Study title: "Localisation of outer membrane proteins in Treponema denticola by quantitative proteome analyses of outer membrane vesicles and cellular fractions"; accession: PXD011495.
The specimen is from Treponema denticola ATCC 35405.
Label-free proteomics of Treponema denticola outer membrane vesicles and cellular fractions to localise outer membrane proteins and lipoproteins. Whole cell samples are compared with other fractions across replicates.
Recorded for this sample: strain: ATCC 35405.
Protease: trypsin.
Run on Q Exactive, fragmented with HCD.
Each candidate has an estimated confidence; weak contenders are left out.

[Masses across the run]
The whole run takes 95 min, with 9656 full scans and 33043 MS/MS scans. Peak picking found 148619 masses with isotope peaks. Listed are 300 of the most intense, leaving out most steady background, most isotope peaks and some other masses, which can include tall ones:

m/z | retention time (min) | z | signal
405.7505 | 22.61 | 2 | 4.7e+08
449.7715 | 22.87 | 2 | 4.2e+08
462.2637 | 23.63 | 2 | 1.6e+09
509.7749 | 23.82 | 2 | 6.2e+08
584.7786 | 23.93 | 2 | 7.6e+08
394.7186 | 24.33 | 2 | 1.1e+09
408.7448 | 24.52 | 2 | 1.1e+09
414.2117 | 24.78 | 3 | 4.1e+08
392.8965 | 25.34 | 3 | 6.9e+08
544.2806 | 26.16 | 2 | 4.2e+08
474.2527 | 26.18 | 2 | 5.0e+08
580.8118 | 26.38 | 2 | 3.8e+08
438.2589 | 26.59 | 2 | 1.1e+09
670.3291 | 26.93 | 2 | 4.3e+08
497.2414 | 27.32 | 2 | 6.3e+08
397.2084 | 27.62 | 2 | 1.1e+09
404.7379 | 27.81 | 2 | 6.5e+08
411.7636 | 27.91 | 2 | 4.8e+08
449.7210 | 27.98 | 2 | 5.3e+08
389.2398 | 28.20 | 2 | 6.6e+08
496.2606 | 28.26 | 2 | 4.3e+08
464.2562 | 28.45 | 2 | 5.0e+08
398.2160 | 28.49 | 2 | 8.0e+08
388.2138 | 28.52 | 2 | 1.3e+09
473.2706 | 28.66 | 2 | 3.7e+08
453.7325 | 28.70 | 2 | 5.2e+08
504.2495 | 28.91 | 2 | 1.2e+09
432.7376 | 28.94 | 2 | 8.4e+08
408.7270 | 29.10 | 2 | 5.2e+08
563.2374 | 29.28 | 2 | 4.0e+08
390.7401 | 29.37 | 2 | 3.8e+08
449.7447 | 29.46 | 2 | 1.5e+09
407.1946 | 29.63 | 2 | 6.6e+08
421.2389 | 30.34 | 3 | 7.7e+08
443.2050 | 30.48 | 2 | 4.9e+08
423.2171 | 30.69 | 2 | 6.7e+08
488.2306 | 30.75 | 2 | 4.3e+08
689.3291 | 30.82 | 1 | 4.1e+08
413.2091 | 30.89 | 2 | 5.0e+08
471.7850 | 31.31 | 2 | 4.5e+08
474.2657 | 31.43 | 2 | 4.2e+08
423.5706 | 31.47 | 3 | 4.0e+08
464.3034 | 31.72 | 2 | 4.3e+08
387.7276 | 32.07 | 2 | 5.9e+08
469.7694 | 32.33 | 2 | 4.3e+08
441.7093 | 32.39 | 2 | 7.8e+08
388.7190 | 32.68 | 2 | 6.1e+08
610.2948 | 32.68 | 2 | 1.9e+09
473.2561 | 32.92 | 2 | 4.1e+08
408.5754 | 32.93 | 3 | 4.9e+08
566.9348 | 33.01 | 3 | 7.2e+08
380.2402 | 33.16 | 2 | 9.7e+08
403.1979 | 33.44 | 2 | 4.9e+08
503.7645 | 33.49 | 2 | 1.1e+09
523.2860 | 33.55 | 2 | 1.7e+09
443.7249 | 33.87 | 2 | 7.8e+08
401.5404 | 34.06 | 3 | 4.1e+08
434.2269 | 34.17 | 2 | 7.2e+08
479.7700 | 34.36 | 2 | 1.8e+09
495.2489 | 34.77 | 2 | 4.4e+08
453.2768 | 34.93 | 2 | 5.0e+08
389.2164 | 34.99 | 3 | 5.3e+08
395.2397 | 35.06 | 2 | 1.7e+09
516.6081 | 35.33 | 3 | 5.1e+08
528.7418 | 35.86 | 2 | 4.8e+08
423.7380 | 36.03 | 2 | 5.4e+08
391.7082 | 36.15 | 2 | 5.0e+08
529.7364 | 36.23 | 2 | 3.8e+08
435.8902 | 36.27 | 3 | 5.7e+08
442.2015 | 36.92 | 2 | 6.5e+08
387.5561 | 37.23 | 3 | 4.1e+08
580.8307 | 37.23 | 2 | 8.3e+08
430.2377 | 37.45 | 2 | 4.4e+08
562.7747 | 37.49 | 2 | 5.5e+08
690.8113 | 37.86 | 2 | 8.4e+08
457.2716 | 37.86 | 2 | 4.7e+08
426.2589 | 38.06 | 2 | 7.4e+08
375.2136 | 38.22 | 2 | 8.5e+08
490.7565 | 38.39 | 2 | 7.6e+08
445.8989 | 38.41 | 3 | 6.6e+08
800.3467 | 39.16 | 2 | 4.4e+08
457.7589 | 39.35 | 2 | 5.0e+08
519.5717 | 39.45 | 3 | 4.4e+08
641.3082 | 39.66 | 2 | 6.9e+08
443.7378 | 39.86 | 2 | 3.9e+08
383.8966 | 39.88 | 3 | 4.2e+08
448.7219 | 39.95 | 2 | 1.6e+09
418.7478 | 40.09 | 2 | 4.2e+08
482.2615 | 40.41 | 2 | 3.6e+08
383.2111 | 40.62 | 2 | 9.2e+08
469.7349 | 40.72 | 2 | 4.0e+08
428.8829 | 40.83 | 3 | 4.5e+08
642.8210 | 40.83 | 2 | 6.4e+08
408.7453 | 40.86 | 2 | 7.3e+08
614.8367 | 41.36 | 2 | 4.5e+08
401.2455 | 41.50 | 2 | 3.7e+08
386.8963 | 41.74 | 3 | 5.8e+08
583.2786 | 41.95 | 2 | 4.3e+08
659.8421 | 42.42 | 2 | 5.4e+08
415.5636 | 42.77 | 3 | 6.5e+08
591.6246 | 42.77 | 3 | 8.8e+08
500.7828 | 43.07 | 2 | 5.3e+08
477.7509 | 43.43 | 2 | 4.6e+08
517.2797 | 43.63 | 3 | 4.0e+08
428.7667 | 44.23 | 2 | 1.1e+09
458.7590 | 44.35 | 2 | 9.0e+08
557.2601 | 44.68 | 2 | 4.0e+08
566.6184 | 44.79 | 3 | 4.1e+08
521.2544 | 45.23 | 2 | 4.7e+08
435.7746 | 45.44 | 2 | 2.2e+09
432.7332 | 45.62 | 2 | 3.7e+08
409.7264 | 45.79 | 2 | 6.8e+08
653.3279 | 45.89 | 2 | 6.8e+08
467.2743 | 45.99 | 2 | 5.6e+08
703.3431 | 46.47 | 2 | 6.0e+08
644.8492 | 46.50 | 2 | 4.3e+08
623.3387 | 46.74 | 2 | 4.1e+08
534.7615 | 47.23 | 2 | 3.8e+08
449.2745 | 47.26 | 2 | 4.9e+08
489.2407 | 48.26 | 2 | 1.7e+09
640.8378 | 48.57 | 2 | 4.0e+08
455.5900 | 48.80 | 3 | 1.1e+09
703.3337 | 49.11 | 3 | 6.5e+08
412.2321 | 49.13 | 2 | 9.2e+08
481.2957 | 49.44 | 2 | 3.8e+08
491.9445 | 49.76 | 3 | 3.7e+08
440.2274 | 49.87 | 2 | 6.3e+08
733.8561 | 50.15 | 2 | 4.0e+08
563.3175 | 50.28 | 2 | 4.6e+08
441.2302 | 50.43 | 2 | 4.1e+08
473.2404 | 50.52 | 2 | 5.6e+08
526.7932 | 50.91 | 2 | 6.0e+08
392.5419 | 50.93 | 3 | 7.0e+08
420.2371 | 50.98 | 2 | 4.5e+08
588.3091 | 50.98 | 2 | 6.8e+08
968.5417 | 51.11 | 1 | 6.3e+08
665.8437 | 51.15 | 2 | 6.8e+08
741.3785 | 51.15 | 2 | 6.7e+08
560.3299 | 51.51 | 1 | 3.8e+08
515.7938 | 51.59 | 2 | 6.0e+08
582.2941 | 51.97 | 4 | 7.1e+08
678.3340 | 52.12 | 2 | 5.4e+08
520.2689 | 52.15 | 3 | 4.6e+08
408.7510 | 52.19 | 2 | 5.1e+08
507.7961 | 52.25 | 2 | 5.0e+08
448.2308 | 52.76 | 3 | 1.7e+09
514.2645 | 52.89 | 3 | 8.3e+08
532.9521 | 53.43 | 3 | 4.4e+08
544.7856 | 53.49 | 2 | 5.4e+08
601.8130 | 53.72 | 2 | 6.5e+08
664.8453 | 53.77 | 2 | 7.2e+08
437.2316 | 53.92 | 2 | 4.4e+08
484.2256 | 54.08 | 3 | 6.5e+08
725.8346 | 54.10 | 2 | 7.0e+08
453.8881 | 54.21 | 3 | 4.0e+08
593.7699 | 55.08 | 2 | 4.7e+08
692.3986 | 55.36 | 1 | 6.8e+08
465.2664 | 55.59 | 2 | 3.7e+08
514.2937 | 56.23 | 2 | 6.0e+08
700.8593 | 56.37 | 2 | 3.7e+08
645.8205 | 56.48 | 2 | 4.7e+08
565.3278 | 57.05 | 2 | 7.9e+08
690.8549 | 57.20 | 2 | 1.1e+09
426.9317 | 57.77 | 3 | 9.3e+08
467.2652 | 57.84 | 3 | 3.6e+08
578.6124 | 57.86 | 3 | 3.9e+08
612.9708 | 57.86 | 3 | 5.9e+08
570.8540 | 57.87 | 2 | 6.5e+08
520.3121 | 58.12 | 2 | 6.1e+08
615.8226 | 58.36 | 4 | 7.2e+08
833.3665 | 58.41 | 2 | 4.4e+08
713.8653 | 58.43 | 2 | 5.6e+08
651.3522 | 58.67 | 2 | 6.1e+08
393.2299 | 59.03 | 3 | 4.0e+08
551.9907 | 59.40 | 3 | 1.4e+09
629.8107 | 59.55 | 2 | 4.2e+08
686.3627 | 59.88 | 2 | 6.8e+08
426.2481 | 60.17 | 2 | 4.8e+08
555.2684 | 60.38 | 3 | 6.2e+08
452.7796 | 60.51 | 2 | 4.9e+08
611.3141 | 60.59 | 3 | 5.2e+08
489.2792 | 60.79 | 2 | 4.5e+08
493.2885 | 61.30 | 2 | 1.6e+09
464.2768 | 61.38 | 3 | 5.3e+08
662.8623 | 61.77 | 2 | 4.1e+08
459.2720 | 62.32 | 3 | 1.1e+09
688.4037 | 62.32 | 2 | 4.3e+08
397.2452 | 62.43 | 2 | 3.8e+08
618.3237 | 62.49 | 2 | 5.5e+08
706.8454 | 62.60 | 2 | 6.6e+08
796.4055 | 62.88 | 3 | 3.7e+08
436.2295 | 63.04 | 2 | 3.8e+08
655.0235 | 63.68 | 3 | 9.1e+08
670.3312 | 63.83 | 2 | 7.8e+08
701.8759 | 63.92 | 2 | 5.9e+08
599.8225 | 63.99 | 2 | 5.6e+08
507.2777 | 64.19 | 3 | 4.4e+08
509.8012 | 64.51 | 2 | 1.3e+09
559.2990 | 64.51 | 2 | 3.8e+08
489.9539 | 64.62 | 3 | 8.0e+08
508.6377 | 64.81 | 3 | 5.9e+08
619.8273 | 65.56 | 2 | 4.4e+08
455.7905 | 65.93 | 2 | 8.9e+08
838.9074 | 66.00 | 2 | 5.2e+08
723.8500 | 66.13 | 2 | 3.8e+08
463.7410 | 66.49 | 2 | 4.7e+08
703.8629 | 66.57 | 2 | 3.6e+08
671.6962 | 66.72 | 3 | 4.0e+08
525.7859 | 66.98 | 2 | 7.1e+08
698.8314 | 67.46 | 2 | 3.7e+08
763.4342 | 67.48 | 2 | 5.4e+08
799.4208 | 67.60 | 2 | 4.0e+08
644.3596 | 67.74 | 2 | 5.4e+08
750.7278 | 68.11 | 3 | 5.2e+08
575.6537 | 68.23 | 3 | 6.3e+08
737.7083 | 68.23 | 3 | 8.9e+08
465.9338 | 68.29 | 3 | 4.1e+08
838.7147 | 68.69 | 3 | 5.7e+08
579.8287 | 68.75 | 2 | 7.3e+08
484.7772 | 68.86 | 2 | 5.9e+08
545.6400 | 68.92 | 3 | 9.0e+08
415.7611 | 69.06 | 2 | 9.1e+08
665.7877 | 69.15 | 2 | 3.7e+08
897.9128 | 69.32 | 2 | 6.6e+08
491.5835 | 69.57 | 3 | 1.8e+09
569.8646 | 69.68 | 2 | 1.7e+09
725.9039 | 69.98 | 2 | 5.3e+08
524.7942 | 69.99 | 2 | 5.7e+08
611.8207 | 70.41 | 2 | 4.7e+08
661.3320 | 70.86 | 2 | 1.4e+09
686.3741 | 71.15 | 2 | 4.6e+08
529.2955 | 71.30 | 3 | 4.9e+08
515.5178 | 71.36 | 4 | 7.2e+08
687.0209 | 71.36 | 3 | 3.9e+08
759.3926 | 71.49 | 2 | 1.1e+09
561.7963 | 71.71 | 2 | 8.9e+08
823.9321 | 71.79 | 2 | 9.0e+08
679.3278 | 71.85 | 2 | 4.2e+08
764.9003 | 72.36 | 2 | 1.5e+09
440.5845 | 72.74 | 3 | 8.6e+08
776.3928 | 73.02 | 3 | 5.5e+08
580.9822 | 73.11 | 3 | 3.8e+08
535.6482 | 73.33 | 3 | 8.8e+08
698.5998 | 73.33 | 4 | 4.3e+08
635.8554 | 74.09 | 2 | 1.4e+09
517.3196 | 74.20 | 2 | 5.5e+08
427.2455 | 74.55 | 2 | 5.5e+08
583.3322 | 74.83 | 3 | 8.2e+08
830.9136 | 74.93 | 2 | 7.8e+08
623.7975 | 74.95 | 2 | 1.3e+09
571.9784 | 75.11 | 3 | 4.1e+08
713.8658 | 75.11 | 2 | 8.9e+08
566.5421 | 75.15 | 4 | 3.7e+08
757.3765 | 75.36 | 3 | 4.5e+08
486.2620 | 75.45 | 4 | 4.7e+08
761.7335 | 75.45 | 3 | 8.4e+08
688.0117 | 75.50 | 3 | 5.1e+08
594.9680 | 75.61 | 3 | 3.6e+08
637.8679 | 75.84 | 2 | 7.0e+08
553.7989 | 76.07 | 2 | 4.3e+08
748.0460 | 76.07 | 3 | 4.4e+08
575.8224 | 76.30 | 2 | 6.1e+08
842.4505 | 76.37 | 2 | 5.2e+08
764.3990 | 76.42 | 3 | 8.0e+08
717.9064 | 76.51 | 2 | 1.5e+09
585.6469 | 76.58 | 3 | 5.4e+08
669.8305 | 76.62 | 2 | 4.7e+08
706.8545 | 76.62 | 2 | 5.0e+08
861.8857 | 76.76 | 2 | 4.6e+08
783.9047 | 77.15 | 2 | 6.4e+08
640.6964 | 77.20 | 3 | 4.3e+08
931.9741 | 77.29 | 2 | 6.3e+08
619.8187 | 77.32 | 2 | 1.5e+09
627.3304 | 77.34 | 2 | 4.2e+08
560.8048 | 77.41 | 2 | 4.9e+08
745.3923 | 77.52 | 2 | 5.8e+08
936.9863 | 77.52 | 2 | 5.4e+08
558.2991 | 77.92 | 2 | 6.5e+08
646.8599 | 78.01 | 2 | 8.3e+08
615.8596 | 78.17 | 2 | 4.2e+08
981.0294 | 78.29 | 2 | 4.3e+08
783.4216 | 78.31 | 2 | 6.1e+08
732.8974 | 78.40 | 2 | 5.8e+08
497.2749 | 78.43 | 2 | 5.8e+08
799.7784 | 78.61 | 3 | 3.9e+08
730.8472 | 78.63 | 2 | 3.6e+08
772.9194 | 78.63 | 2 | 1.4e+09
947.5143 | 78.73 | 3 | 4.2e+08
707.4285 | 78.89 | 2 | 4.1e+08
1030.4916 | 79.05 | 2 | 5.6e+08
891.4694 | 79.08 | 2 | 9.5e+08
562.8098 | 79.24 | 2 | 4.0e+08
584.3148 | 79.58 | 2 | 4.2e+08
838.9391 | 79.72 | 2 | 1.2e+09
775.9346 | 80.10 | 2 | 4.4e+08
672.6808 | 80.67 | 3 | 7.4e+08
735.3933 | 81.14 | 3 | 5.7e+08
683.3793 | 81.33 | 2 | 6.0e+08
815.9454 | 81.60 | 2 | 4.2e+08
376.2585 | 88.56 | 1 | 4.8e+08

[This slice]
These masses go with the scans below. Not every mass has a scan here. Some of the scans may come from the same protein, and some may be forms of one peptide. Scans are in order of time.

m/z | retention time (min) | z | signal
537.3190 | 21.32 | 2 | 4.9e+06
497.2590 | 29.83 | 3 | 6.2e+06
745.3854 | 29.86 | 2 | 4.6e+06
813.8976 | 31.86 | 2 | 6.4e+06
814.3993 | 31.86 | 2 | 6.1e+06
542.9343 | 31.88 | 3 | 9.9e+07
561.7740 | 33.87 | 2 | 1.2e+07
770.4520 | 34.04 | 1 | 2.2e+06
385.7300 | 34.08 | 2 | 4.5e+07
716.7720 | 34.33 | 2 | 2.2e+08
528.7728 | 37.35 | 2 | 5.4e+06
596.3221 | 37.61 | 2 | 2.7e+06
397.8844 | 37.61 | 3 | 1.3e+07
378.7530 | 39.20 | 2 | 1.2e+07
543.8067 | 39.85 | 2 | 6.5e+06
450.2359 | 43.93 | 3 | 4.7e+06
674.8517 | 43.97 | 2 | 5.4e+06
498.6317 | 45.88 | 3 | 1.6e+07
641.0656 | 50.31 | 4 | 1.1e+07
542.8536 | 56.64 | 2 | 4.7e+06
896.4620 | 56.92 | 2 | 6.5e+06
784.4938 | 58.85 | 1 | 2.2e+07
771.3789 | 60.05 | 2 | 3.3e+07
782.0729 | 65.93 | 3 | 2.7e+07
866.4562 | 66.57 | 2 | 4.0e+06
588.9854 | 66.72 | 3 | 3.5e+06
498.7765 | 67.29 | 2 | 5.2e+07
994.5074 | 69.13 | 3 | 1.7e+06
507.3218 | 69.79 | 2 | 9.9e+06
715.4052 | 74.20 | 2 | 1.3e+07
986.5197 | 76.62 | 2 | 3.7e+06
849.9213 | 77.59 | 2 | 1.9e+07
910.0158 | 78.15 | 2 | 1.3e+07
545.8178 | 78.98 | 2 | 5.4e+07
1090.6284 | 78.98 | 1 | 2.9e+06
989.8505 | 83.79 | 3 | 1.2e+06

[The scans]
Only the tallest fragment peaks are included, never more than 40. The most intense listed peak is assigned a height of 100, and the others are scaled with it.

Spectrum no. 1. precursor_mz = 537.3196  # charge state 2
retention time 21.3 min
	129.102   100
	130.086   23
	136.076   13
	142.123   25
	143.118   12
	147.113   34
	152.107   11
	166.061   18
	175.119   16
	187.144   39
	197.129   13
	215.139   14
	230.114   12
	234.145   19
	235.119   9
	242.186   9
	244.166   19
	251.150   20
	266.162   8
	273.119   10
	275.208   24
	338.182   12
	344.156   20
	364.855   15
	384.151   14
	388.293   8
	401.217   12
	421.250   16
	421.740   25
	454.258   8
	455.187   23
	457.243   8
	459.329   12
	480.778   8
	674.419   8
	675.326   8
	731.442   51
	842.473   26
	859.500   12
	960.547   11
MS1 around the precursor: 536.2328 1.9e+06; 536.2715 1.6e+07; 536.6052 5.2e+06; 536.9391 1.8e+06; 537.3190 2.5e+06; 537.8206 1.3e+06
Match: LTQGSQALKK
ID confidence: high, 99%
Protein: Endolytic murein transglycosylase (mltG, Q73MG5)
Marked peaks: 129.102 y1-H2O, 731.442 y7, 187.144 a2, 147.113 y1, 842.473 y8-NH3, 421.740 y8-NH3^2, 275.208 y2, 130.086 y1-NH3, 344.156 int(GSQA), 421.250 y8-H2O^2, 215.139 b2, 197.129 b2-H2O, 859.500 y8, 230.114 int(TQ), 459.329 y4, 960.547 y9, 273.119 int(QGS), 242.186 int(LK), 388.293 y3, 674.419 y6, 480.778 y9^2

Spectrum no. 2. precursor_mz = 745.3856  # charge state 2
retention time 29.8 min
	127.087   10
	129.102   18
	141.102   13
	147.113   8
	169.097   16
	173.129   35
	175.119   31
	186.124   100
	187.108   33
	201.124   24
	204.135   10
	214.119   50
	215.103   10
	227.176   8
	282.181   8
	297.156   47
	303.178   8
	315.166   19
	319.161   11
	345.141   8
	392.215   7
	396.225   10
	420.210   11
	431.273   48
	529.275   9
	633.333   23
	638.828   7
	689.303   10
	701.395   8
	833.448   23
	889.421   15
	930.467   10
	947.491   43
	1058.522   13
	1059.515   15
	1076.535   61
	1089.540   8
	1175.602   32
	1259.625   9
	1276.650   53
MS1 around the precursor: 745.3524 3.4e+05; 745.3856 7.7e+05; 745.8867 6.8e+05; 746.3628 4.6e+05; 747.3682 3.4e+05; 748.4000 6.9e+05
Match: NVTVENSLSDKQR
ID confidence: high, 99%
Protein: Uncharacterized protein (TDE_0063, Q73RM5)
Marked peaks: 186.124 a2, 1076.535 y9, 1276.650 y11, 214.119 b2, 431.273 y3, 297.156 b3-H2O, 947.491 y8, 173.129 int(VT-CO), 1175.602 y10, 175.119 y1, 201.124 int(VT), 833.448 y7, 633.333 y5, 315.166 b3, 1058.522 y9-H2O, 396.225 b4-H2O, 930.467 y8-NH3, 529.275 y4-NH3, 1259.625 y11-NH3, 303.178 y2, 638.828 y11^2

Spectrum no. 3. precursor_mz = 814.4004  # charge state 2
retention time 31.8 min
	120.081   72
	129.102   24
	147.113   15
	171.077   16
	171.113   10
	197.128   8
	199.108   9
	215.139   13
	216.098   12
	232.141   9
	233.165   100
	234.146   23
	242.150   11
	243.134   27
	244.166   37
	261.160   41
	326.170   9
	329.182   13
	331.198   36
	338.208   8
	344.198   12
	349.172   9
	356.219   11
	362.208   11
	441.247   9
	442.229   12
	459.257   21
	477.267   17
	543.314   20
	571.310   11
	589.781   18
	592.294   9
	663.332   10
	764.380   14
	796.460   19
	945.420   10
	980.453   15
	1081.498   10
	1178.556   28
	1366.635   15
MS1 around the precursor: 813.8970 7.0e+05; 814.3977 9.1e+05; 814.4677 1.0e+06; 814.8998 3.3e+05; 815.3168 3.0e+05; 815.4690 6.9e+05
Match: FITSPTSETADKDSK isolated at M+1
ID confidence: high, 99%
Protein: DUF2259 domain-containing protein (TDE_1519, Q73MI9)
Marked peaks: 233.165 a2, 120.081 imm(F), 261.160 b2, 1178.556 y11, 129.102 y1-H2O, 234.146 y2, 459.257 y4-H2O, 589.781 y11^2, 477.267 y4, 980.453 y9, 1366.635 y13, 147.113 y1, 764.380 y7, 215.139 int(IT), 344.198 b3-H2O, 362.208 b3, 1081.498 y10, 663.332 y6, 171.113 int(PT-CO), 592.294 y5, 199.108 int(PT), 349.172 y3, 197.128 int(IT-H2O)

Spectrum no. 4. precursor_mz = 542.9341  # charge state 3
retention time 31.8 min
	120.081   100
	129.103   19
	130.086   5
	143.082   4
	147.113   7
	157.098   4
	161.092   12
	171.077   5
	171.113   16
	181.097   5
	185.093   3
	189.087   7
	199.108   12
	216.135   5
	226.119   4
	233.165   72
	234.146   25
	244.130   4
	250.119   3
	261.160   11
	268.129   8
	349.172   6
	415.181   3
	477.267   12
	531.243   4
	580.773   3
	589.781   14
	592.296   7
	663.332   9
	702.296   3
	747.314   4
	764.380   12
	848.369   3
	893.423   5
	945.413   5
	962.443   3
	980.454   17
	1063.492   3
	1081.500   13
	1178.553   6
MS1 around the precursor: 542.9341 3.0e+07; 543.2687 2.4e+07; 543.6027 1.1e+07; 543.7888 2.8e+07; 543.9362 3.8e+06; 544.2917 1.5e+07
Match: FITSPTSETADKDSK
ID confidence: high, 99%
Protein: DUF2259 domain-containing protein (TDE_1519, Q73MI9)
Marked peaks: 120.081 imm(F), 233.165 a2, 234.146 y2, 129.103 y1-H2O, 980.454 y9, 171.113 int(PT-CO), 589.781 y11^2, 1081.500 y10, 199.108 int(PT), 764.380 y7, 477.267 y4, 161.092 int(TS-CO), 261.160 b2, 663.332 y6, 189.087 int(TS), 592.296 y5, 147.113 y1, 1178.553 y11, 349.172 y3, 893.423 y8, 171.077 int(TS-H2O), 130.086 y1-NH3, 181.097 int(PT-H2O), 216.135 y2-H2O, 244.130 int(DK), 157.098 int(SP-CO), 962.443 y9-H2O, 415.181 int(PTSE), 1063.492 y10-H2O, 185.093 int(SP), 580.773 y11-H2O^2

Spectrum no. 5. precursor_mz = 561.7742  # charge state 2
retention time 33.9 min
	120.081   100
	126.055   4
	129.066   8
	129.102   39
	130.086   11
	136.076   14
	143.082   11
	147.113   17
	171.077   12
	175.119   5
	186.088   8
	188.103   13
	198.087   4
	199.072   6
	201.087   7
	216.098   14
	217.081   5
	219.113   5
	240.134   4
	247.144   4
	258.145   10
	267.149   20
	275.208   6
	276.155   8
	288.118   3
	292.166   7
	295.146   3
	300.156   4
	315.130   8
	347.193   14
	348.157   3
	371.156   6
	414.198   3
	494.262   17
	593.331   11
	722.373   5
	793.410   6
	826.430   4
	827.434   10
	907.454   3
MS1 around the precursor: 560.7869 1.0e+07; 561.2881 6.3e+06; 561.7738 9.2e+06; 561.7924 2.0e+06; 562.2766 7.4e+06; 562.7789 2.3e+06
Match: NTNAEVFAEK
ID confidence: high, 99%
Protein: Uncharacterized protein (TDE_0063, Q73RM5)
Marked peaks: 120.081 imm(F), 129.102 y1-H2O, 494.262 y4, 147.113 y1, 216.098 b2, 347.193 y3, 188.103 a2, 593.331 y5, 130.086 y1-NH3, 258.145 y2-H2O, 315.130 int(NAE), 276.155 y2, 186.088 int(NA), 201.087 int(AE), 199.072 b2-NH3, 793.410 y7, 219.113 int(FA), 722.373 y6, 300.156 int(AEV), 247.144 int(VF), 198.087 b2-H2O, 414.198 int(NAEV), 907.454 y8, 348.157 int(FAE)

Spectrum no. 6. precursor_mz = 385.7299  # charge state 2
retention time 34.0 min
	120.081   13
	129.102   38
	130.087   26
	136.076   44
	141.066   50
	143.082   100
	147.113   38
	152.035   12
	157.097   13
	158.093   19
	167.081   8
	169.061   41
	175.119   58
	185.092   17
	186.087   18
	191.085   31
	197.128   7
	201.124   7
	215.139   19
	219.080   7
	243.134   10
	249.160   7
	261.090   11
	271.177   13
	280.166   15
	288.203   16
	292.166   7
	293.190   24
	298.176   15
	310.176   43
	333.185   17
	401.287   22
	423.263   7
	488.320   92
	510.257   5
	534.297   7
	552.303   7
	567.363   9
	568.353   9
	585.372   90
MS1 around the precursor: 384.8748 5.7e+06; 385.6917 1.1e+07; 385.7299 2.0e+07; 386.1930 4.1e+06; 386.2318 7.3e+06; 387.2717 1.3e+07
Match: ANPSLLR
ID confidence: fairly high, 95%
Protein: DUF2259 domain-containing protein (TDE_1519, Q73MI9)
Marked peaks: 488.320 y4, 585.372 y5, 175.119 y1, 169.061 b2-NH3, 293.190 y5^2, 401.287 y3, 158.093 a2, 186.087 b2, 185.092 int(PS), 288.203 y2, 280.166 int(PSL-H2O), 298.176 int(PSL), 157.097 int(PS-CO), 271.177 y2-NH3, 567.363 y5-H2O, 167.081 int(PS-H2O), 201.124 int(SL)

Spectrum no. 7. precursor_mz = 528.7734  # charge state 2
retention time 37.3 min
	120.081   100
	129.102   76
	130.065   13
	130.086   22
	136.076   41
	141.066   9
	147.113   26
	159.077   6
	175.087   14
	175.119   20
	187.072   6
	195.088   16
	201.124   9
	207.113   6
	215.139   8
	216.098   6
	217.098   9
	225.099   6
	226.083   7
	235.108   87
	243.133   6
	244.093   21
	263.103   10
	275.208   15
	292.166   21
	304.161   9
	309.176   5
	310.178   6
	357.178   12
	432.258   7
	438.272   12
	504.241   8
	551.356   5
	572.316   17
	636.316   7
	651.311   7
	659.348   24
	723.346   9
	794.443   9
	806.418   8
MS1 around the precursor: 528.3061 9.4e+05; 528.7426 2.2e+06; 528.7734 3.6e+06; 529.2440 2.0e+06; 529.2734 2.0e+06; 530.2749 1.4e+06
Match: DFNEIYKK
ID confidence: high, 99%
Protein: Endolytic murein transglycosylase (mltG, Q73MG5)
Marked peaks: 120.081 imm(F), 235.108 a2, 129.102 y1-H2O, 136.076 imm(Y), 147.113 y1, 130.086 y1-NH3, 292.166 int(YK), 244.093 int(NE), 275.208 y2, 438.272 y3, 357.178 int(NEI), 263.103 b2, 794.443 y6, 215.139 int(EI-CO), 226.083 int(NE-H2O), 243.133 int(EI), 216.098 int(NE-CO), 551.356 y4

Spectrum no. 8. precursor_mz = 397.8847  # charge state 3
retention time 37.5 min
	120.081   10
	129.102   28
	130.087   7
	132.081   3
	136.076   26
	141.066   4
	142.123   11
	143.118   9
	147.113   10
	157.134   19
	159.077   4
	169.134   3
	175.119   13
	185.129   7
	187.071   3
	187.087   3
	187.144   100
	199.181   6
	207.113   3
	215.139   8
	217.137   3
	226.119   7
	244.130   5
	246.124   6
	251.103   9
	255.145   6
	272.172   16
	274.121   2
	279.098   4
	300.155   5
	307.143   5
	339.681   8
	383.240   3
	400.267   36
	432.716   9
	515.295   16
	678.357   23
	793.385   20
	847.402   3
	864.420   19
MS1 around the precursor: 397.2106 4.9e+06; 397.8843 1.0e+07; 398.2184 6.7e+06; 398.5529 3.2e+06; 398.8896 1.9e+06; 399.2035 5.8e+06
Match: TIIADYDKPR
ID confidence: high, 99%
Protein: Uncharacterized protein (TDE_0063, Q73RM5)
Marked peaks: 187.144 a2, 400.267 y3, 136.076 imm(Y), 678.357 y5, 793.385 y6, 864.420 y7, 157.134 int(IA-CO), 272.172 y2, 515.295 y4, 175.119 y1, 251.103 int(DY-CO), 432.716 y7^2, 339.681 y5^2, 215.139 b2, 185.129 int(IA), 255.145 y2-NH3, 300.155 int(IAD), 244.130 int(DK), 279.098 int(DY), 159.077 int(AD-CO), 187.071 int(AD), 383.240 y3-NH3, 847.402 y7-NH3

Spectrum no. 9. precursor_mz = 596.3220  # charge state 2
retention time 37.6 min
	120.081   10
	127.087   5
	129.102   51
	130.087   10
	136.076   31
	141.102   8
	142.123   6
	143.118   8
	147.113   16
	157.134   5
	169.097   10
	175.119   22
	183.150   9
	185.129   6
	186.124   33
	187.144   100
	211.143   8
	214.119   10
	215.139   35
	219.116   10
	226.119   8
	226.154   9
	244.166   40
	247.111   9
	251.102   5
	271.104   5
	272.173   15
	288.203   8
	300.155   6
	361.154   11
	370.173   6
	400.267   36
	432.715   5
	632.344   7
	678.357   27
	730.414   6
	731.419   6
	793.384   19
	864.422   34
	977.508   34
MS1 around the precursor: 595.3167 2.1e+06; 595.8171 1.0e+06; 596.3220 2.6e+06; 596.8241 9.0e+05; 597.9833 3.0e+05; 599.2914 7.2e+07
Same neutral mass as scan 8, in a different charge state and at about the same time. Recurring here: that scan's b2, y1, y2, y3, y5, y6, y7 and y7^2.
Match: TIIADYDKPR
ID confidence: high, 99%
Protein: Uncharacterized protein (TDE_0063, Q73RM5)
Marked peaks: 187.144 a2, 400.267 y3, 215.139 b2, 864.422 y7, 977.508 y8, 136.076 imm(Y), 678.357 y5, 175.119 y1, 793.384 y6, 272.173 y2, 226.154 int(KP), 185.129 int(IA), 300.155 int(IAD), 432.715 y7^2, 157.134 int(IA-CO)

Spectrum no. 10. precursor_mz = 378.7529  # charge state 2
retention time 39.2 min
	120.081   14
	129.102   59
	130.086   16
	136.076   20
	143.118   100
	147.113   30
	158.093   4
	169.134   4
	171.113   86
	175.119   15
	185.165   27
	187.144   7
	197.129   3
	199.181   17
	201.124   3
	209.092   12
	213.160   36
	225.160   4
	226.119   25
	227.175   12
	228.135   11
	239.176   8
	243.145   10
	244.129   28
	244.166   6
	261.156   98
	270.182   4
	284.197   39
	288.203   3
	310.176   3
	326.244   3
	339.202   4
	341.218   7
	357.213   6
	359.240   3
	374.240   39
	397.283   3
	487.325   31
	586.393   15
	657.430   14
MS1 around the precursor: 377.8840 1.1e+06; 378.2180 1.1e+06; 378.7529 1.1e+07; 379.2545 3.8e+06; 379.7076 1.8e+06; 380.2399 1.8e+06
Match: VAVLINK
ID confidence: fairly high, 95%
Protein: Uncharacterized protein (TDE_0063, Q73RM5)
Marked peaks: 143.118 a2, 261.156 y2, 171.113 b2, 129.102 y1-H2O, 284.197 int(AVL), 374.240 y3, 213.160 int(VL), 487.325 y4, 147.113 y1, 244.129 y2-NH3, 185.165 int(VL-CO), 199.181 int(LI-CO), 130.086 y1-NH3, 586.393 y5, 657.430 y6, 227.175 int(LI), 228.135 int(IN), 243.145 y2-H2O, 341.218 int(LIN), 357.213 y3-NH3, 244.166 y4^2, 270.182 b3, 326.244 int(VLI), 397.283 int(AVLI)

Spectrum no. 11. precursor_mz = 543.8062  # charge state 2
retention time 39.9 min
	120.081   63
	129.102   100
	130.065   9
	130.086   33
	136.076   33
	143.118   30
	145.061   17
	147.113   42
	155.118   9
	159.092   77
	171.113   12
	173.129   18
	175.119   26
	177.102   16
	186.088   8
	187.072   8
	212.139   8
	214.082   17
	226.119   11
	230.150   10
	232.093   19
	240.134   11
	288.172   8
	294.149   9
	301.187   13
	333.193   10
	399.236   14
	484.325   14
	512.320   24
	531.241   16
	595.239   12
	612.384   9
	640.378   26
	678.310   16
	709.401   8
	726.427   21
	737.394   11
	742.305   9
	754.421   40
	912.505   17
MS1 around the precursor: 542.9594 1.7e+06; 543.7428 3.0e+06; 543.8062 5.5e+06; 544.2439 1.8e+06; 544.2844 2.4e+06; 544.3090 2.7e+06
Match: RELIQNWK
ID confidence: high, 99%
Protein: Uncharacterized protein (TDE_0063, Q73RM5)
Marked peaks: 129.102 y1-H2O, 159.092 imm(W), 147.113 y1, 754.421 b6, 130.086 y1-NH3, 640.378 b5, 512.320 b4, 726.427 a6, 399.236 b3, 484.325 a4, 737.394 b6-NH3, 333.193 y2, 612.384 a5

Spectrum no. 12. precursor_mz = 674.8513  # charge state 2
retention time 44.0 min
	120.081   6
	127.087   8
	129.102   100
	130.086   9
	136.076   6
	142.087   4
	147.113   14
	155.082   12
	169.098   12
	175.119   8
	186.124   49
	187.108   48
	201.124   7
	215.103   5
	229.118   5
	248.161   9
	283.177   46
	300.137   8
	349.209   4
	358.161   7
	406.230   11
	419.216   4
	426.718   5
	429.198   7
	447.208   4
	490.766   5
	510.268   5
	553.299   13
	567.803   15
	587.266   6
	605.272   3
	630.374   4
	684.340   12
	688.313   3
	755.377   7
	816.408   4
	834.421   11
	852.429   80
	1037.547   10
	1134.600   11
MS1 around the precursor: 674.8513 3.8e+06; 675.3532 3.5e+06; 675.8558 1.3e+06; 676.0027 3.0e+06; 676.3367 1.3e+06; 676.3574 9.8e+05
Match: DVPGKPAMFGTTK
ID confidence: high, 99%
Protein: Transcriptional regulator, putative (TDE_0874, Q73PC5)
Marked peaks: 129.102 y1-H2O, 852.429 y8, 186.124 int(GK), 187.108 a2, 283.177 int(PGK), 567.803 y11^2, 147.113 y1, 553.299 y5, 155.082 int(PG), 684.340 y6, 169.098 int(PA), 1134.600 y11, 834.421 y8-H2O, 406.230 y4, 1037.547 y10, 248.161 y2, 130.086 y1-NH3, 127.087 int(PG-CO), 300.137 int(PAM), 755.377 y7, 120.081 imm(F), 215.103 b2, 490.766 y9^2, 510.268 y10-H2O^2, 426.718 y8^2, 447.208 int(PAMF), 349.209 y3, 605.272 int(PAMFGT)

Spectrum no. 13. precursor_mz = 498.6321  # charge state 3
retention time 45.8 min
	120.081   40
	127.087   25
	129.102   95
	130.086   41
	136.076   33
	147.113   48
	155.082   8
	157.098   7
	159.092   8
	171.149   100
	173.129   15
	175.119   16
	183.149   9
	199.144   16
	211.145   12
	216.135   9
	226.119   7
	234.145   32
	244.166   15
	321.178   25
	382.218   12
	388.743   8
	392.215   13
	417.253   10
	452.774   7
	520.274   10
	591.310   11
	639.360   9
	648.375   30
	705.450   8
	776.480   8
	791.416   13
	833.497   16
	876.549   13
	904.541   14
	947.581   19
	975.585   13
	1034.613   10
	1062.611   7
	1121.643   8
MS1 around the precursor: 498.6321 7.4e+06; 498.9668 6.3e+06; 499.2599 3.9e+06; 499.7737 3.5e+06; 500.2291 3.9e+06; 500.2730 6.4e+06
Match: VVGPARPLLAGAASSK
ID confidence: fairly high, 90%
Protein: Uncharacterized protein (TDE_0063, Q73RM5)
Marked peaks: 171.149 a2, 129.102 y1-H2O, 147.113 y1, 130.086 y1-NH3, 234.145 y2, 648.375 y14^2, 127.087 int(GP-CO), 321.178 y3, 199.144 b2, 392.215 y4, 211.145 int(PL), 382.218 int(GPAR), 591.310 y7, 520.274 y6, 216.135 y2-H2O, 183.149 int(PL-CO), 155.082 int(GP), 157.098 int(VG), 226.119 int(GPA)

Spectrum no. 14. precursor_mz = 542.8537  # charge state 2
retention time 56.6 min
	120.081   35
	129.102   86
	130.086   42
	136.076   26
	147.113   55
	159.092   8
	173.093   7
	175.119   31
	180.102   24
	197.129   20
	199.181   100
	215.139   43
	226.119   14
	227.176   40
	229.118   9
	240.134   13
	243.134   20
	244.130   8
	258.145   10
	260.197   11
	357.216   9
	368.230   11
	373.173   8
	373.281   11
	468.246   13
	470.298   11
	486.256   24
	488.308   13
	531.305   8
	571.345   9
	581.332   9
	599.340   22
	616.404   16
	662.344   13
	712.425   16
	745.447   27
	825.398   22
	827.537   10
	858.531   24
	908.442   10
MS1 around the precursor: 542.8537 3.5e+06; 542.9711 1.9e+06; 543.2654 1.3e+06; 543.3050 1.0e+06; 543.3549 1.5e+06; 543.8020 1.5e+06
Match: LLIEKDLIK
ID confidence: high, 99%
Protein: Transcriptional regulator, putative (TDE_0874, Q73PC5)
Marked peaks: 199.181 a2, 129.102 y1-H2O, 147.113 y1, 215.139 int(IE-CO), 130.086 y1-NH3, 227.176 b2, 745.447 y6, 858.531 y7, 486.256 int(IEKD), 243.134 int(IE), 616.404 y5, 712.425 b6, 240.134 int(EK-H2O), 488.308 y4, 260.197 y2, 373.281 y3, 470.298 y4-H2O, 258.145 int(EK), 357.216 int(KDL), 229.118 int(DL), 373.173 int(EKD), 244.130 int(KD)

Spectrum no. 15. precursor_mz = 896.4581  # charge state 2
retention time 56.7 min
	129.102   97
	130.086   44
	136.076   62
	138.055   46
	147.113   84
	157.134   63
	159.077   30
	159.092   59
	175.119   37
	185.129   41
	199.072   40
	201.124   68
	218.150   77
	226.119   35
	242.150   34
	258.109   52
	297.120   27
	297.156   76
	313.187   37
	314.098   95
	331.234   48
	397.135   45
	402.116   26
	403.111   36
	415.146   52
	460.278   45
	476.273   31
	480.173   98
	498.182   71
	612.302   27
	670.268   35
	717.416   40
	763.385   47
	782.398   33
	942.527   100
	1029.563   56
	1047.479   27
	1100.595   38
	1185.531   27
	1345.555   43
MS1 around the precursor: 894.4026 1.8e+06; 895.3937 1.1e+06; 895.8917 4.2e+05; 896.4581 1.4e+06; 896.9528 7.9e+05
Match: ALQESYASPQSGIELAK
ID confidence: high, 99%
Protein: Transcriptional regulator, putative (TDE_0874, Q73PC5)
Marked peaks: 942.527 y9, 129.102 y1-H2O, 147.113 y1, 218.150 y2, 201.124 y2-NH3, 157.134 a2, 136.076 imm(Y), 1029.563 y10, 331.234 y3, 460.278 y4, 130.086 y1-NH3, 185.129 b2, 717.416 y7, 1100.595 y11, 313.187 b3, 612.302 int(PQSGIE)

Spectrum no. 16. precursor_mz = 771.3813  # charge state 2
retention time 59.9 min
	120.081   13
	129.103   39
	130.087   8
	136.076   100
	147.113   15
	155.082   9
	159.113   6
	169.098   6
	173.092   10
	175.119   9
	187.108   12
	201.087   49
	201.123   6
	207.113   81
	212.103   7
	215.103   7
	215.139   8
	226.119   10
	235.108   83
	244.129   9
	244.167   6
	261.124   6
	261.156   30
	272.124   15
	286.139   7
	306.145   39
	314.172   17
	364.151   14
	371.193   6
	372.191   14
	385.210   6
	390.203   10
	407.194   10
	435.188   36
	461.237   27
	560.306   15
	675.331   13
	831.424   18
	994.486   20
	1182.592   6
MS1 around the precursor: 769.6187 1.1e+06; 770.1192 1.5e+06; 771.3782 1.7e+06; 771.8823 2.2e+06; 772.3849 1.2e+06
Match: AYAEIYGVDVAENK
ID confidence: high, 99%
Protein: DUF2259 domain-containing protein (TDE_1519, Q73MI9)
Marked peaks: 136.076 imm(Y), 235.108 b2, 207.113 a2, 201.087 int(AE), 306.145 b3, 129.103 y1-H2O, 435.188 b4, 261.156 y2, 461.237 y4, 994.486 y9, 831.424 y8, 314.172 int(AEI), 272.124 int(GVD), 560.306 y5, 147.113 y1, 364.151 int(YAE), 372.191 y3-H2O, 675.331 y6, 187.108 int(VD-CO), 407.194 a4, 173.092 int(AE-CO), 390.203 y3, 244.129 y2-NH3, 130.087 y1-NH3, 286.139 int(DVA), 215.103 int(VD), 385.210 int(VDVA), 371.193 int(GVDV)

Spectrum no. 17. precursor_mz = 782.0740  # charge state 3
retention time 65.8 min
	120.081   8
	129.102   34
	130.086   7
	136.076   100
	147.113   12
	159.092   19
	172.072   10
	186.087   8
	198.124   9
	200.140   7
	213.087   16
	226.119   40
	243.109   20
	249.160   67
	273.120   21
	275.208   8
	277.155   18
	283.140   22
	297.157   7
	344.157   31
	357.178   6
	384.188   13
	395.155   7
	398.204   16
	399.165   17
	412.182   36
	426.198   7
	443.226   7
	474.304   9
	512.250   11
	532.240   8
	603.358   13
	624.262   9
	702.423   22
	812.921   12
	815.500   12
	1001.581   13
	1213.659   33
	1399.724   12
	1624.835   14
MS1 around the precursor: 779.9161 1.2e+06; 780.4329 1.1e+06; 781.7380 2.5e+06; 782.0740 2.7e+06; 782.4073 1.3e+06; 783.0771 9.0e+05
Match: no reliable match

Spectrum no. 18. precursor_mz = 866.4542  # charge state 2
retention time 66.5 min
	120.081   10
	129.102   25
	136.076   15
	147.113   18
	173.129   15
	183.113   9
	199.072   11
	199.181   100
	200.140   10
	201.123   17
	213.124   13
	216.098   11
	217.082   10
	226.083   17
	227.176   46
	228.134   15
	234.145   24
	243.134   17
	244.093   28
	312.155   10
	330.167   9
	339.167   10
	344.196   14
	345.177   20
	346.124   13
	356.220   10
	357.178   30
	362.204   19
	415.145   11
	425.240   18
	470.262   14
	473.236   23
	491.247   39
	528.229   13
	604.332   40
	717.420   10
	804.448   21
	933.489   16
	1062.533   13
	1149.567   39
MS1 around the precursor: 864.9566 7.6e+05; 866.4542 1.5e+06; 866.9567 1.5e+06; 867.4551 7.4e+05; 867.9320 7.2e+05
Match: LIENLSEESIIEQSK
ID confidence: high, 99%
Protein: Uncharacterized protein (TDE_0063, Q73RM5)
Marked peaks: 199.181 a2, 227.176 b2, 604.332 y5, 491.247 y4, 1149.567 y10, 357.178 int(IEN), 244.093 int(EN), 129.102 y1-H2O, 234.145 y2, 473.236 y4-H2O, 804.448 y7, 345.177 y3-NH3, 362.204 y3, 147.113 y1, 243.134 int(IE), 201.123 int(LS), 226.083 int(EN-H2O), 933.489 y8, 228.134 int(NL), 173.129 int(LS-CO), 470.262 b4, 344.196 y3-H2O, 1062.533 y9, 346.124 int(SEE), 216.098 int(QS), 199.072 int(SE-H2O), 339.167 int(IEN-H2O), 200.140 int(NL-CO), 356.220 b3, 217.082 int(SE), 717.420 y6, 312.155 int(LSE-H2O), 183.113 int(LS-H2O), 330.167 int(LSE)

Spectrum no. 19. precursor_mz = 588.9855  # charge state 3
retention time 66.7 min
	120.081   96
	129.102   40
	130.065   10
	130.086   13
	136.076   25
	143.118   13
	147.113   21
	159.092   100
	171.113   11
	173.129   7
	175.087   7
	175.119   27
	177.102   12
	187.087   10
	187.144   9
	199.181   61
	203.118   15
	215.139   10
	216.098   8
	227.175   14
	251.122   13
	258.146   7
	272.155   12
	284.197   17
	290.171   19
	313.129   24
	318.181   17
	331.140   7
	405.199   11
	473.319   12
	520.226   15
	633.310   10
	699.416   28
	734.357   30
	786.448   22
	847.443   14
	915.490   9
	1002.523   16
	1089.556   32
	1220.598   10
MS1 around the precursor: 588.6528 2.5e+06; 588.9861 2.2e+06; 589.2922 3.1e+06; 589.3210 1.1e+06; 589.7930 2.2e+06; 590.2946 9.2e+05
Match: IIGLFMSSESPEAVKR isolated at M+1
ID confidence: high, 99%
Protein: Uncharacterized protein (TDE_0063, Q73RM5)
Marked peaks: 120.081 imm(F), 199.181 a2, 1089.556 y10, 699.416 y6, 175.119 y1, 786.448 y7, 284.197 b3, 318.181 int(GLF), 1002.523 y9, 227.175 b2, 143.118 int(IG-CO), 473.319 y4, 171.113 int(IG), 1220.598 y11, 915.490 y8

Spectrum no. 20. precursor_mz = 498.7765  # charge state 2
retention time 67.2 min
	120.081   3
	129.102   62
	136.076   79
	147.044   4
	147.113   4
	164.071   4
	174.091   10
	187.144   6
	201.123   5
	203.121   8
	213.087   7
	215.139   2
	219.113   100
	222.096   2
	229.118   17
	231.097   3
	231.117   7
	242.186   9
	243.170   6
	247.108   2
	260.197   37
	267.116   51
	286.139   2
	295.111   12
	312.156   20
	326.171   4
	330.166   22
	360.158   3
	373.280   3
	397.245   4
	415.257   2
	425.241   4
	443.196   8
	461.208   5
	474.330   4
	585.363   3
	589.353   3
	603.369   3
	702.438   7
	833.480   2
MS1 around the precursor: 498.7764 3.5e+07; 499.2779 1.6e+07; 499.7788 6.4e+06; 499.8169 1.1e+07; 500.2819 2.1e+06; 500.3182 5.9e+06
Match: YMVETIKL
ID confidence: high, 99%
Protein: DUF2259 domain-containing protein (TDE_1519, Q73MI9)
Marked peaks: 136.076 imm(Y), 267.116 a2, 260.197 y2, 330.166 int(VET), 312.156 int(VET-H2O), 295.111 b2, 242.186 y2-H2O, 702.438 y6, 243.170 y2-NH3, 461.208 int(MVET), 474.330 y4, 585.363 y5-H2O, 603.369 y5, 360.158 int(MVE), 373.280 y3, 833.480 y7

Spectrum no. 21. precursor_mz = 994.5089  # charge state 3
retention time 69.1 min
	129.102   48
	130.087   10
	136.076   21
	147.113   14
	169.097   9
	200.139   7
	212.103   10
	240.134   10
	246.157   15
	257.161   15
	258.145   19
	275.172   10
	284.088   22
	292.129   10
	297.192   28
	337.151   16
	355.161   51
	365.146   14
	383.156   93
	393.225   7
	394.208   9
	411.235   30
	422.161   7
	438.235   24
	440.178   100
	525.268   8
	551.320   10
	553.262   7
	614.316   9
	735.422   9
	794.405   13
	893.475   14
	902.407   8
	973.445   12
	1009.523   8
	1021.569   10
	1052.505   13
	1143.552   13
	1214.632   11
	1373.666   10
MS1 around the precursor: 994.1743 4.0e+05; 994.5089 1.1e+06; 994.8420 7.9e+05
Match: unassigned

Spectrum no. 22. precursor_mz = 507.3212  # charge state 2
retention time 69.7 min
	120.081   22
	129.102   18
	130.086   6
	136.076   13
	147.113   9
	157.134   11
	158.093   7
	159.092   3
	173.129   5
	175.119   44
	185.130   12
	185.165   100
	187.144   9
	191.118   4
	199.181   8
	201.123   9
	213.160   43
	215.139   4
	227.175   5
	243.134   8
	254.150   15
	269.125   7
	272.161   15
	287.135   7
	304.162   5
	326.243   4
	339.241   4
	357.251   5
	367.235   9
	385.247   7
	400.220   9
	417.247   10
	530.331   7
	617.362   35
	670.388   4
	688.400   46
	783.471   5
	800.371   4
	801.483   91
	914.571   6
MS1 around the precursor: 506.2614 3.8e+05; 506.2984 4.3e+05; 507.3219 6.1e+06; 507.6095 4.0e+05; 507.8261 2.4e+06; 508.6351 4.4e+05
Match: VILASIIER
ID confidence: high, 99%
Protein: Endolytic murein transglycosylase (mltG, Q73MG5)
Marked peaks: 185.165 a2, 801.483 y7, 688.400 y6, 175.119 y1, 213.160 b2, 617.362 y5, 254.150 int(LAS-H2O), 272.161 int(LAS), 185.130 int(LA), 157.134 int(LA-CO), 417.247 y3, 201.123 int(SI), 400.220 y3-NH3, 243.134 int(IE), 199.181 int(IL-CO), 287.135 y2-NH3, 385.247 int(ILAS), 530.331 y4, 158.093 y1-NH3, 914.571 y8, 227.175 int(IL), 173.129 int(SI-CO), 304.162 y2, 783.471 y7-H2O, 326.243 b3, 215.139 int(IE-CO), 670.388 y6-H2O

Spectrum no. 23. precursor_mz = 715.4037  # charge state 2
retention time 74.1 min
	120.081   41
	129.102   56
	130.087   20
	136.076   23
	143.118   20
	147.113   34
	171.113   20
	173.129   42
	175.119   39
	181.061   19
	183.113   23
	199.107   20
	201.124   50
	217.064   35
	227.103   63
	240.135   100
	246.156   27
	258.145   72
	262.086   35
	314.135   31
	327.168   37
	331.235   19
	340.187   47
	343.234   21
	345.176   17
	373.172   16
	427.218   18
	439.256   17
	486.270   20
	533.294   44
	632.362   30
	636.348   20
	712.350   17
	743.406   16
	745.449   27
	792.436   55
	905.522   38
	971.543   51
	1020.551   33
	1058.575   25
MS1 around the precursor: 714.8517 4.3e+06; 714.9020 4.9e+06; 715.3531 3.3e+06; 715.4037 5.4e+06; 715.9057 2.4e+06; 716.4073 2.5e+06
Match: ISGLSPEIVSDAIK isolated at M+1
ID confidence: high, 99%
Protein: Transcriptional regulator, putative (TDE_0874, Q73PC5)
Marked peaks: 240.135 b3-H2O, 258.145 b3, 227.103 int(PE), 129.102 y1-H2O, 971.543 y9, 201.124 b2, 340.187 int(PEI), 533.294 y5, 173.129 a2, 147.113 y1, 314.135 int(SPE), 632.362 y6, 745.449 y7, 1058.575 y10, 183.113 b2-H2O, 199.107 int(PE-CO), 130.087 y1-NH3, 171.113 int(GL), 143.118 int(GL-CO), 486.270 y9^2, 331.235 y3, 427.218 int(LSPE), 439.256 int(PEIV), 345.176 int(SGLS), 373.172 int(VSDA)

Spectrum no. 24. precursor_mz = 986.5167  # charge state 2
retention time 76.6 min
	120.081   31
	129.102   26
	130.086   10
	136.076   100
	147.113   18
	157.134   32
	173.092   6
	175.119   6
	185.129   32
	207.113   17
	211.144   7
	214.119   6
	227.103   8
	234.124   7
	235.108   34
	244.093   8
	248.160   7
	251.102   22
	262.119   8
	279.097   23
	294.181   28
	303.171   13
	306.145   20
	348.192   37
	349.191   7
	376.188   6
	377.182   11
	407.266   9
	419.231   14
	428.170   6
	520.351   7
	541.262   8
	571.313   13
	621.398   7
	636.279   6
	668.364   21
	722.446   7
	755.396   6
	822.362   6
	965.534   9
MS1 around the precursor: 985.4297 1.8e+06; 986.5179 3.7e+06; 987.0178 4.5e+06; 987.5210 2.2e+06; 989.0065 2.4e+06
Match: AIYAATDSTINETTLIFK
ID confidence: high, 99%
Protein: DUF2259 domain-containing protein (TDE_1519, Q73MI9)
Marked peaks: 136.076 imm(Y), 348.192 b3, 235.108 int(YA), 185.129 b2, 157.134 a2, 120.081 imm(F), 294.181 y2, 129.102 y1-H2O, 306.145 int(YAA), 147.113 y1, 207.113 int(YA-CO), 419.231 b4, 130.086 y1-NH3, 407.266 y3, 965.534 y8, 244.093 int(NE), 722.446 y6, 520.351 y4, 621.398 y5, 173.092 int(AT)

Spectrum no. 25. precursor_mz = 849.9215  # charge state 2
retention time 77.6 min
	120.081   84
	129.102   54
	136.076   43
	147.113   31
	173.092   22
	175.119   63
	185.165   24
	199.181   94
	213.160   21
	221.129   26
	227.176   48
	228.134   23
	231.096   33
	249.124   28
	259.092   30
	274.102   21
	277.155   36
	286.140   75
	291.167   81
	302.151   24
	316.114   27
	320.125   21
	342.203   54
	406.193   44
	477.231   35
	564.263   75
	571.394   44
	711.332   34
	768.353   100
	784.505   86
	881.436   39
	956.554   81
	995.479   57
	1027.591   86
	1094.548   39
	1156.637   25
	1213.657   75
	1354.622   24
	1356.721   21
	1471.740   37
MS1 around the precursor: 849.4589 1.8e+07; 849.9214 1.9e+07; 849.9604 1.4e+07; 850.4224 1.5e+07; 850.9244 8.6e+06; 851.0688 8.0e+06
Match: GDIATFVNLGFSADGSK
ID confidence: high, 99%
Protein: DUF2259 domain-containing protein (TDE_1519, Q73MI9)
Marked peaks: 768.353 y8, 120.081 imm(F), 291.167 y3, 564.263 y6, 286.140 b3, 995.479 y10, 129.102 y1-H2O, 406.193 y4, 1094.548 y11, 881.436 y9, 477.231 y5, 711.332 y7, 147.113 y1, 274.102 int(SAD)

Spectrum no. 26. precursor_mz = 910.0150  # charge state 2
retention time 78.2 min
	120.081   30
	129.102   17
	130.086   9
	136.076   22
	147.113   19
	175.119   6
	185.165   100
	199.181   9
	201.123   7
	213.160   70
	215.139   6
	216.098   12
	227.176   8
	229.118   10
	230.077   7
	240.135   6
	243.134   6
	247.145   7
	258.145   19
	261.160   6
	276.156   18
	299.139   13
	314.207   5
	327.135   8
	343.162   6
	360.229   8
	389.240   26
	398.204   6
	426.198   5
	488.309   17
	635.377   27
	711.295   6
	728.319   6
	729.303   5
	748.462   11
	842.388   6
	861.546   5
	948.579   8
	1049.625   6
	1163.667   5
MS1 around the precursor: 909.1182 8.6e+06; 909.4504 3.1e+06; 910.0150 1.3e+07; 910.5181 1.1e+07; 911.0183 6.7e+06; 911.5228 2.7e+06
Match: VIIDNTNTSLIFVIEK
ID confidence: high, 99%
Protein: DUF2259 domain-containing protein (TDE_1519, Q73MI9)
Marked peaks: 185.165 a2, 213.160 b2, 120.081 imm(F), 635.377 y5, 389.240 y3, 258.145 y2-H2O, 147.113 y1, 276.156 y2, 488.309 y4, 129.102 y1-H2O, 216.098 int(NT), 748.462 y6, 229.118 int(ID), 130.086 y1-NH3, 199.181 int(II-CO), 360.229 int(IFV), 227.176 int(II), 948.579 y8, 201.123 int(SL), 247.145 int(FV), 230.077 int(DN), 261.160 int(IF), 1049.625 y9, 215.139 int(IE-CO), 343.162 int(IDN), 243.134 int(IE), 861.546 y7, 1163.667 y10, 314.207 int(SLI)

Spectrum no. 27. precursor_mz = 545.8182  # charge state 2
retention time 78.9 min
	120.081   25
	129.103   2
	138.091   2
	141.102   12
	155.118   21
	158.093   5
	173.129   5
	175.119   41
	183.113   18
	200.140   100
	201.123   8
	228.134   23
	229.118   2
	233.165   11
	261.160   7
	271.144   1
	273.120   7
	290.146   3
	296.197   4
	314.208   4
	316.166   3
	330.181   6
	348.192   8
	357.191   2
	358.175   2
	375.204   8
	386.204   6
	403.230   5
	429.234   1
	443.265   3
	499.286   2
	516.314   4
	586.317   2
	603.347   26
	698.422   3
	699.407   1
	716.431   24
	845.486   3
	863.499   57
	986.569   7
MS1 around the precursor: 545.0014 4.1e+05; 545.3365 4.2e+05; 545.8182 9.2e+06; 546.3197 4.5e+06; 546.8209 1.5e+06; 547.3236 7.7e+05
Match: NIFLSLLDR
ID confidence: high, 99%
Protein: DUF2259 domain-containing protein (TDE_1519, Q73MI9)
Marked peaks: 200.140 a2, 863.499 y7, 175.119 y1, 603.347 y5, 120.081 imm(F), 716.431 y6, 228.134 b2, 183.113 int(LS-H2O), 233.165 int(IF-CO), 375.204 b3, 348.192 int(FLS), 201.123 int(LS), 261.160 int(IF), 273.120 y2-NH3, 386.204 y3-NH3, 330.181 int(FLS-H2O), 403.230 y3, 158.093 y1-NH3, 173.129 int(LS-CO), 516.314 y4, 314.208 int(LSL), 296.197 int(LSL-H2O), 290.146 y2, 845.486 y7-H2O, 698.422 y6-H2O, 586.317 y5-NH3, 229.118 int(LD), 357.191 b3-H2O, 499.286 y4-NH3, 358.175 b3-NH3, 699.407 y6-NH3, 429.234 int(SLLD)

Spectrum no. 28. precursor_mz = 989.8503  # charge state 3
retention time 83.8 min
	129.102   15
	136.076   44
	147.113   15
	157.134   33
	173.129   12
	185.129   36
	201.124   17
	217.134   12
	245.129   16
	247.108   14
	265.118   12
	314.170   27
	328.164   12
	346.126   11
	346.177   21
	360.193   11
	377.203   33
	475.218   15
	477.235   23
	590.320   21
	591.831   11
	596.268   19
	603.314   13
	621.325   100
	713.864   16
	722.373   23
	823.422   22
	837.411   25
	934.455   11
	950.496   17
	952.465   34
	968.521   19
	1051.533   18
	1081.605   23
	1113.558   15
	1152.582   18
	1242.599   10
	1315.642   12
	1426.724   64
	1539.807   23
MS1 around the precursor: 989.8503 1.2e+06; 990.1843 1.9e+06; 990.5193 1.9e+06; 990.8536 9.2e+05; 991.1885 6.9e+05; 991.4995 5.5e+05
Match: ALEYIIQHITEDIIYTVETTPFTEK
ID confidence: high, 99%
Protein: Uncharacterized protein (TDE_0063, Q73RM5)
Marked peaks: 621.325 y5, 1426.724 b12, 136.076 imm(Y), 185.129 b2, 952.465 y8, 377.203 y3, 157.134 a2, 314.170 b3, 722.373 y6, 1081.605 b9, 1539.807 b13, 477.235 b4, 823.422 y7, 346.177 int(TPF), 590.320 b5, 968.521 b8, 1152.582 y10, 1051.533 y9, 201.124 int(TV), 713.864 b12^2, 245.129 int(PF), 147.113 y1, 129.102 y1-H2O, 475.218 int(PFTE), 247.108 int(YT-H2O), 603.314 y5-H2O, 217.134 int(PF-CO), 1315.642 y11, 328.164 int(TPF-H2O), 173.129 int(TV-CO), 265.118 int(YT), 934.455 y8-H2O, 591.831 b10^2, 346.126 int(TED)

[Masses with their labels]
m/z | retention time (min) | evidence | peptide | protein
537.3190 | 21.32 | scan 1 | LTQGSQALKK | mltG
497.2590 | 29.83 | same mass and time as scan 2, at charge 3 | NVTVENSLSDKQR | Uncharacterized protein (Q73RM5)
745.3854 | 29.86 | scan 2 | NVTVENSLSDKQR | Uncharacterized protein (Q73RM5)
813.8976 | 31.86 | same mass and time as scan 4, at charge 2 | FITSPTSETADKDSK | DUF2259 domain-containing protein (Q73MI9)
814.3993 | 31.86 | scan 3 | FITSPTSETADKDSK isolated at M+1 | DUF2259 domain-containing protein (Q73MI9)
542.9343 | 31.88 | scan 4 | FITSPTSETADKDSK | DUF2259 domain-containing protein (Q73MI9)
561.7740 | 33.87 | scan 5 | NTNAEVFAEK | Uncharacterized protein (Q73RM5)
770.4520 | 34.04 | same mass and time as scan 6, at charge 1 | ANPSLLR | DUF2259 domain-containing protein (Q73MI9)
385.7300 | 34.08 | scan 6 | ANPSLLR | DUF2259 domain-containing protein (Q73MI9)
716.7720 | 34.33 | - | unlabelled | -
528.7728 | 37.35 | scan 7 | DFNEIYKK | mltG
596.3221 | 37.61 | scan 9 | TIIADYDKPR | Uncharacterized protein (Q73RM5)
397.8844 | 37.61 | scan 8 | TIIADYDKPR | Uncharacterized protein (Q73RM5)
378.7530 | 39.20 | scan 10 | VAVLINK | Uncharacterized protein (Q73RM5)
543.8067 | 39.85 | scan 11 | RELIQNWK | Uncharacterized protein (Q73RM5)
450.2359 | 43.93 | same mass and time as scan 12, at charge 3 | DVPGKPAMFGTTK | Transcriptional regulator, putative (Q73PC5)
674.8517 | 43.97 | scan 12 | DVPGKPAMFGTTK | Transcriptional regulator, putative (Q73PC5)
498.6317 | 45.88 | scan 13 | VVGPARPLLAGAASSK | Uncharacterized protein (Q73RM5)
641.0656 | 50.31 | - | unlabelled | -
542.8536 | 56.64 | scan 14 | LLIEKDLIK | Transcriptional regulator, putative (Q73PC5)
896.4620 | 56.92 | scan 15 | ALQESYASPQSGIELAK | Transcriptional regulator, putative (Q73PC5)
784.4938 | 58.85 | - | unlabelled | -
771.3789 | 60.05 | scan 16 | AYAEIYGVDVAENK | DUF2259 domain-containing protein (Q73MI9)
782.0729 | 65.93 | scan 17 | unlabelled | -
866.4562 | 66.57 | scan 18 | LIENLSEESIIEQSK | Uncharacterized protein (Q73RM5)
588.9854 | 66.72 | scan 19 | IIGLFMSSESPEAVKR isolated at M+1 | Uncharacterized protein (Q73RM5)
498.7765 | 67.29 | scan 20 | YMVETIKL | DUF2259 domain-containing protein (Q73MI9)
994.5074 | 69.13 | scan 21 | unlabelled | -
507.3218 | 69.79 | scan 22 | VILASIIER | mltG
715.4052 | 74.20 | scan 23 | ISGLSPEIVSDAIK isolated at M+1 | Transcriptional regulator, putative (Q73PC5)
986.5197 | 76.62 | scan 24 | AIYAATDSTINETTLIFK | DUF2259 domain-containing protein (Q73MI9)
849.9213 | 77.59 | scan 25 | GDIATFVNLGFSADGSK | DUF2259 domain-containing protein (Q73MI9)
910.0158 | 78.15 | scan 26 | VIIDNTNTSLIFVIEK | DUF2259 domain-containing protein (Q73MI9)
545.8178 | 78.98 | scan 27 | NIFLSLLDR | DUF2259 domain-containing protein (Q73MI9)
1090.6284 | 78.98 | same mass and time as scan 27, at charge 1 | NIFLSLLDR | DUF2259 domain-containing protein (Q73MI9)
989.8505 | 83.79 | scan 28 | ALEYIIQHITEDIIYTVETTPFTEK | Uncharacterized protein (Q73RM5)

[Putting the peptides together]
- Scans 1, 7 and 22: 3 peptides of Endolytic murein transglycosylase (mltG, Q73MG5). These scans cover residues 100-109 and 197-213 of its 340 residues.
- Scans 2, 5, 8, 9, 10, 11, 13, 18, 19 and 28: 9 peptides of Uncharacterized protein (TDE_0063, Q73RM5). These scans cover residues 12-27, 67-82, 86-98, 100-124, 248-272, 301-307 and 459-476 of its 511 residues.
- Scans 3, 4, 6, 16, 20, 24, 25, 26 and 27: 8 peptides of DUF2259 domain-containing protein (TDE_1519, Q73MI9). These scans cover residues 20-36, 51-64, 71-101, 112-129, 189-204 and 216-223 of its 223 residues.
- Scans 12, 14, 15 and 23: 4 peptides of Transcriptional regulator, putative (TDE_0874, Q73PC5). These scans cover residues 21-51, 116-124 and 130-142 of its 171 residues.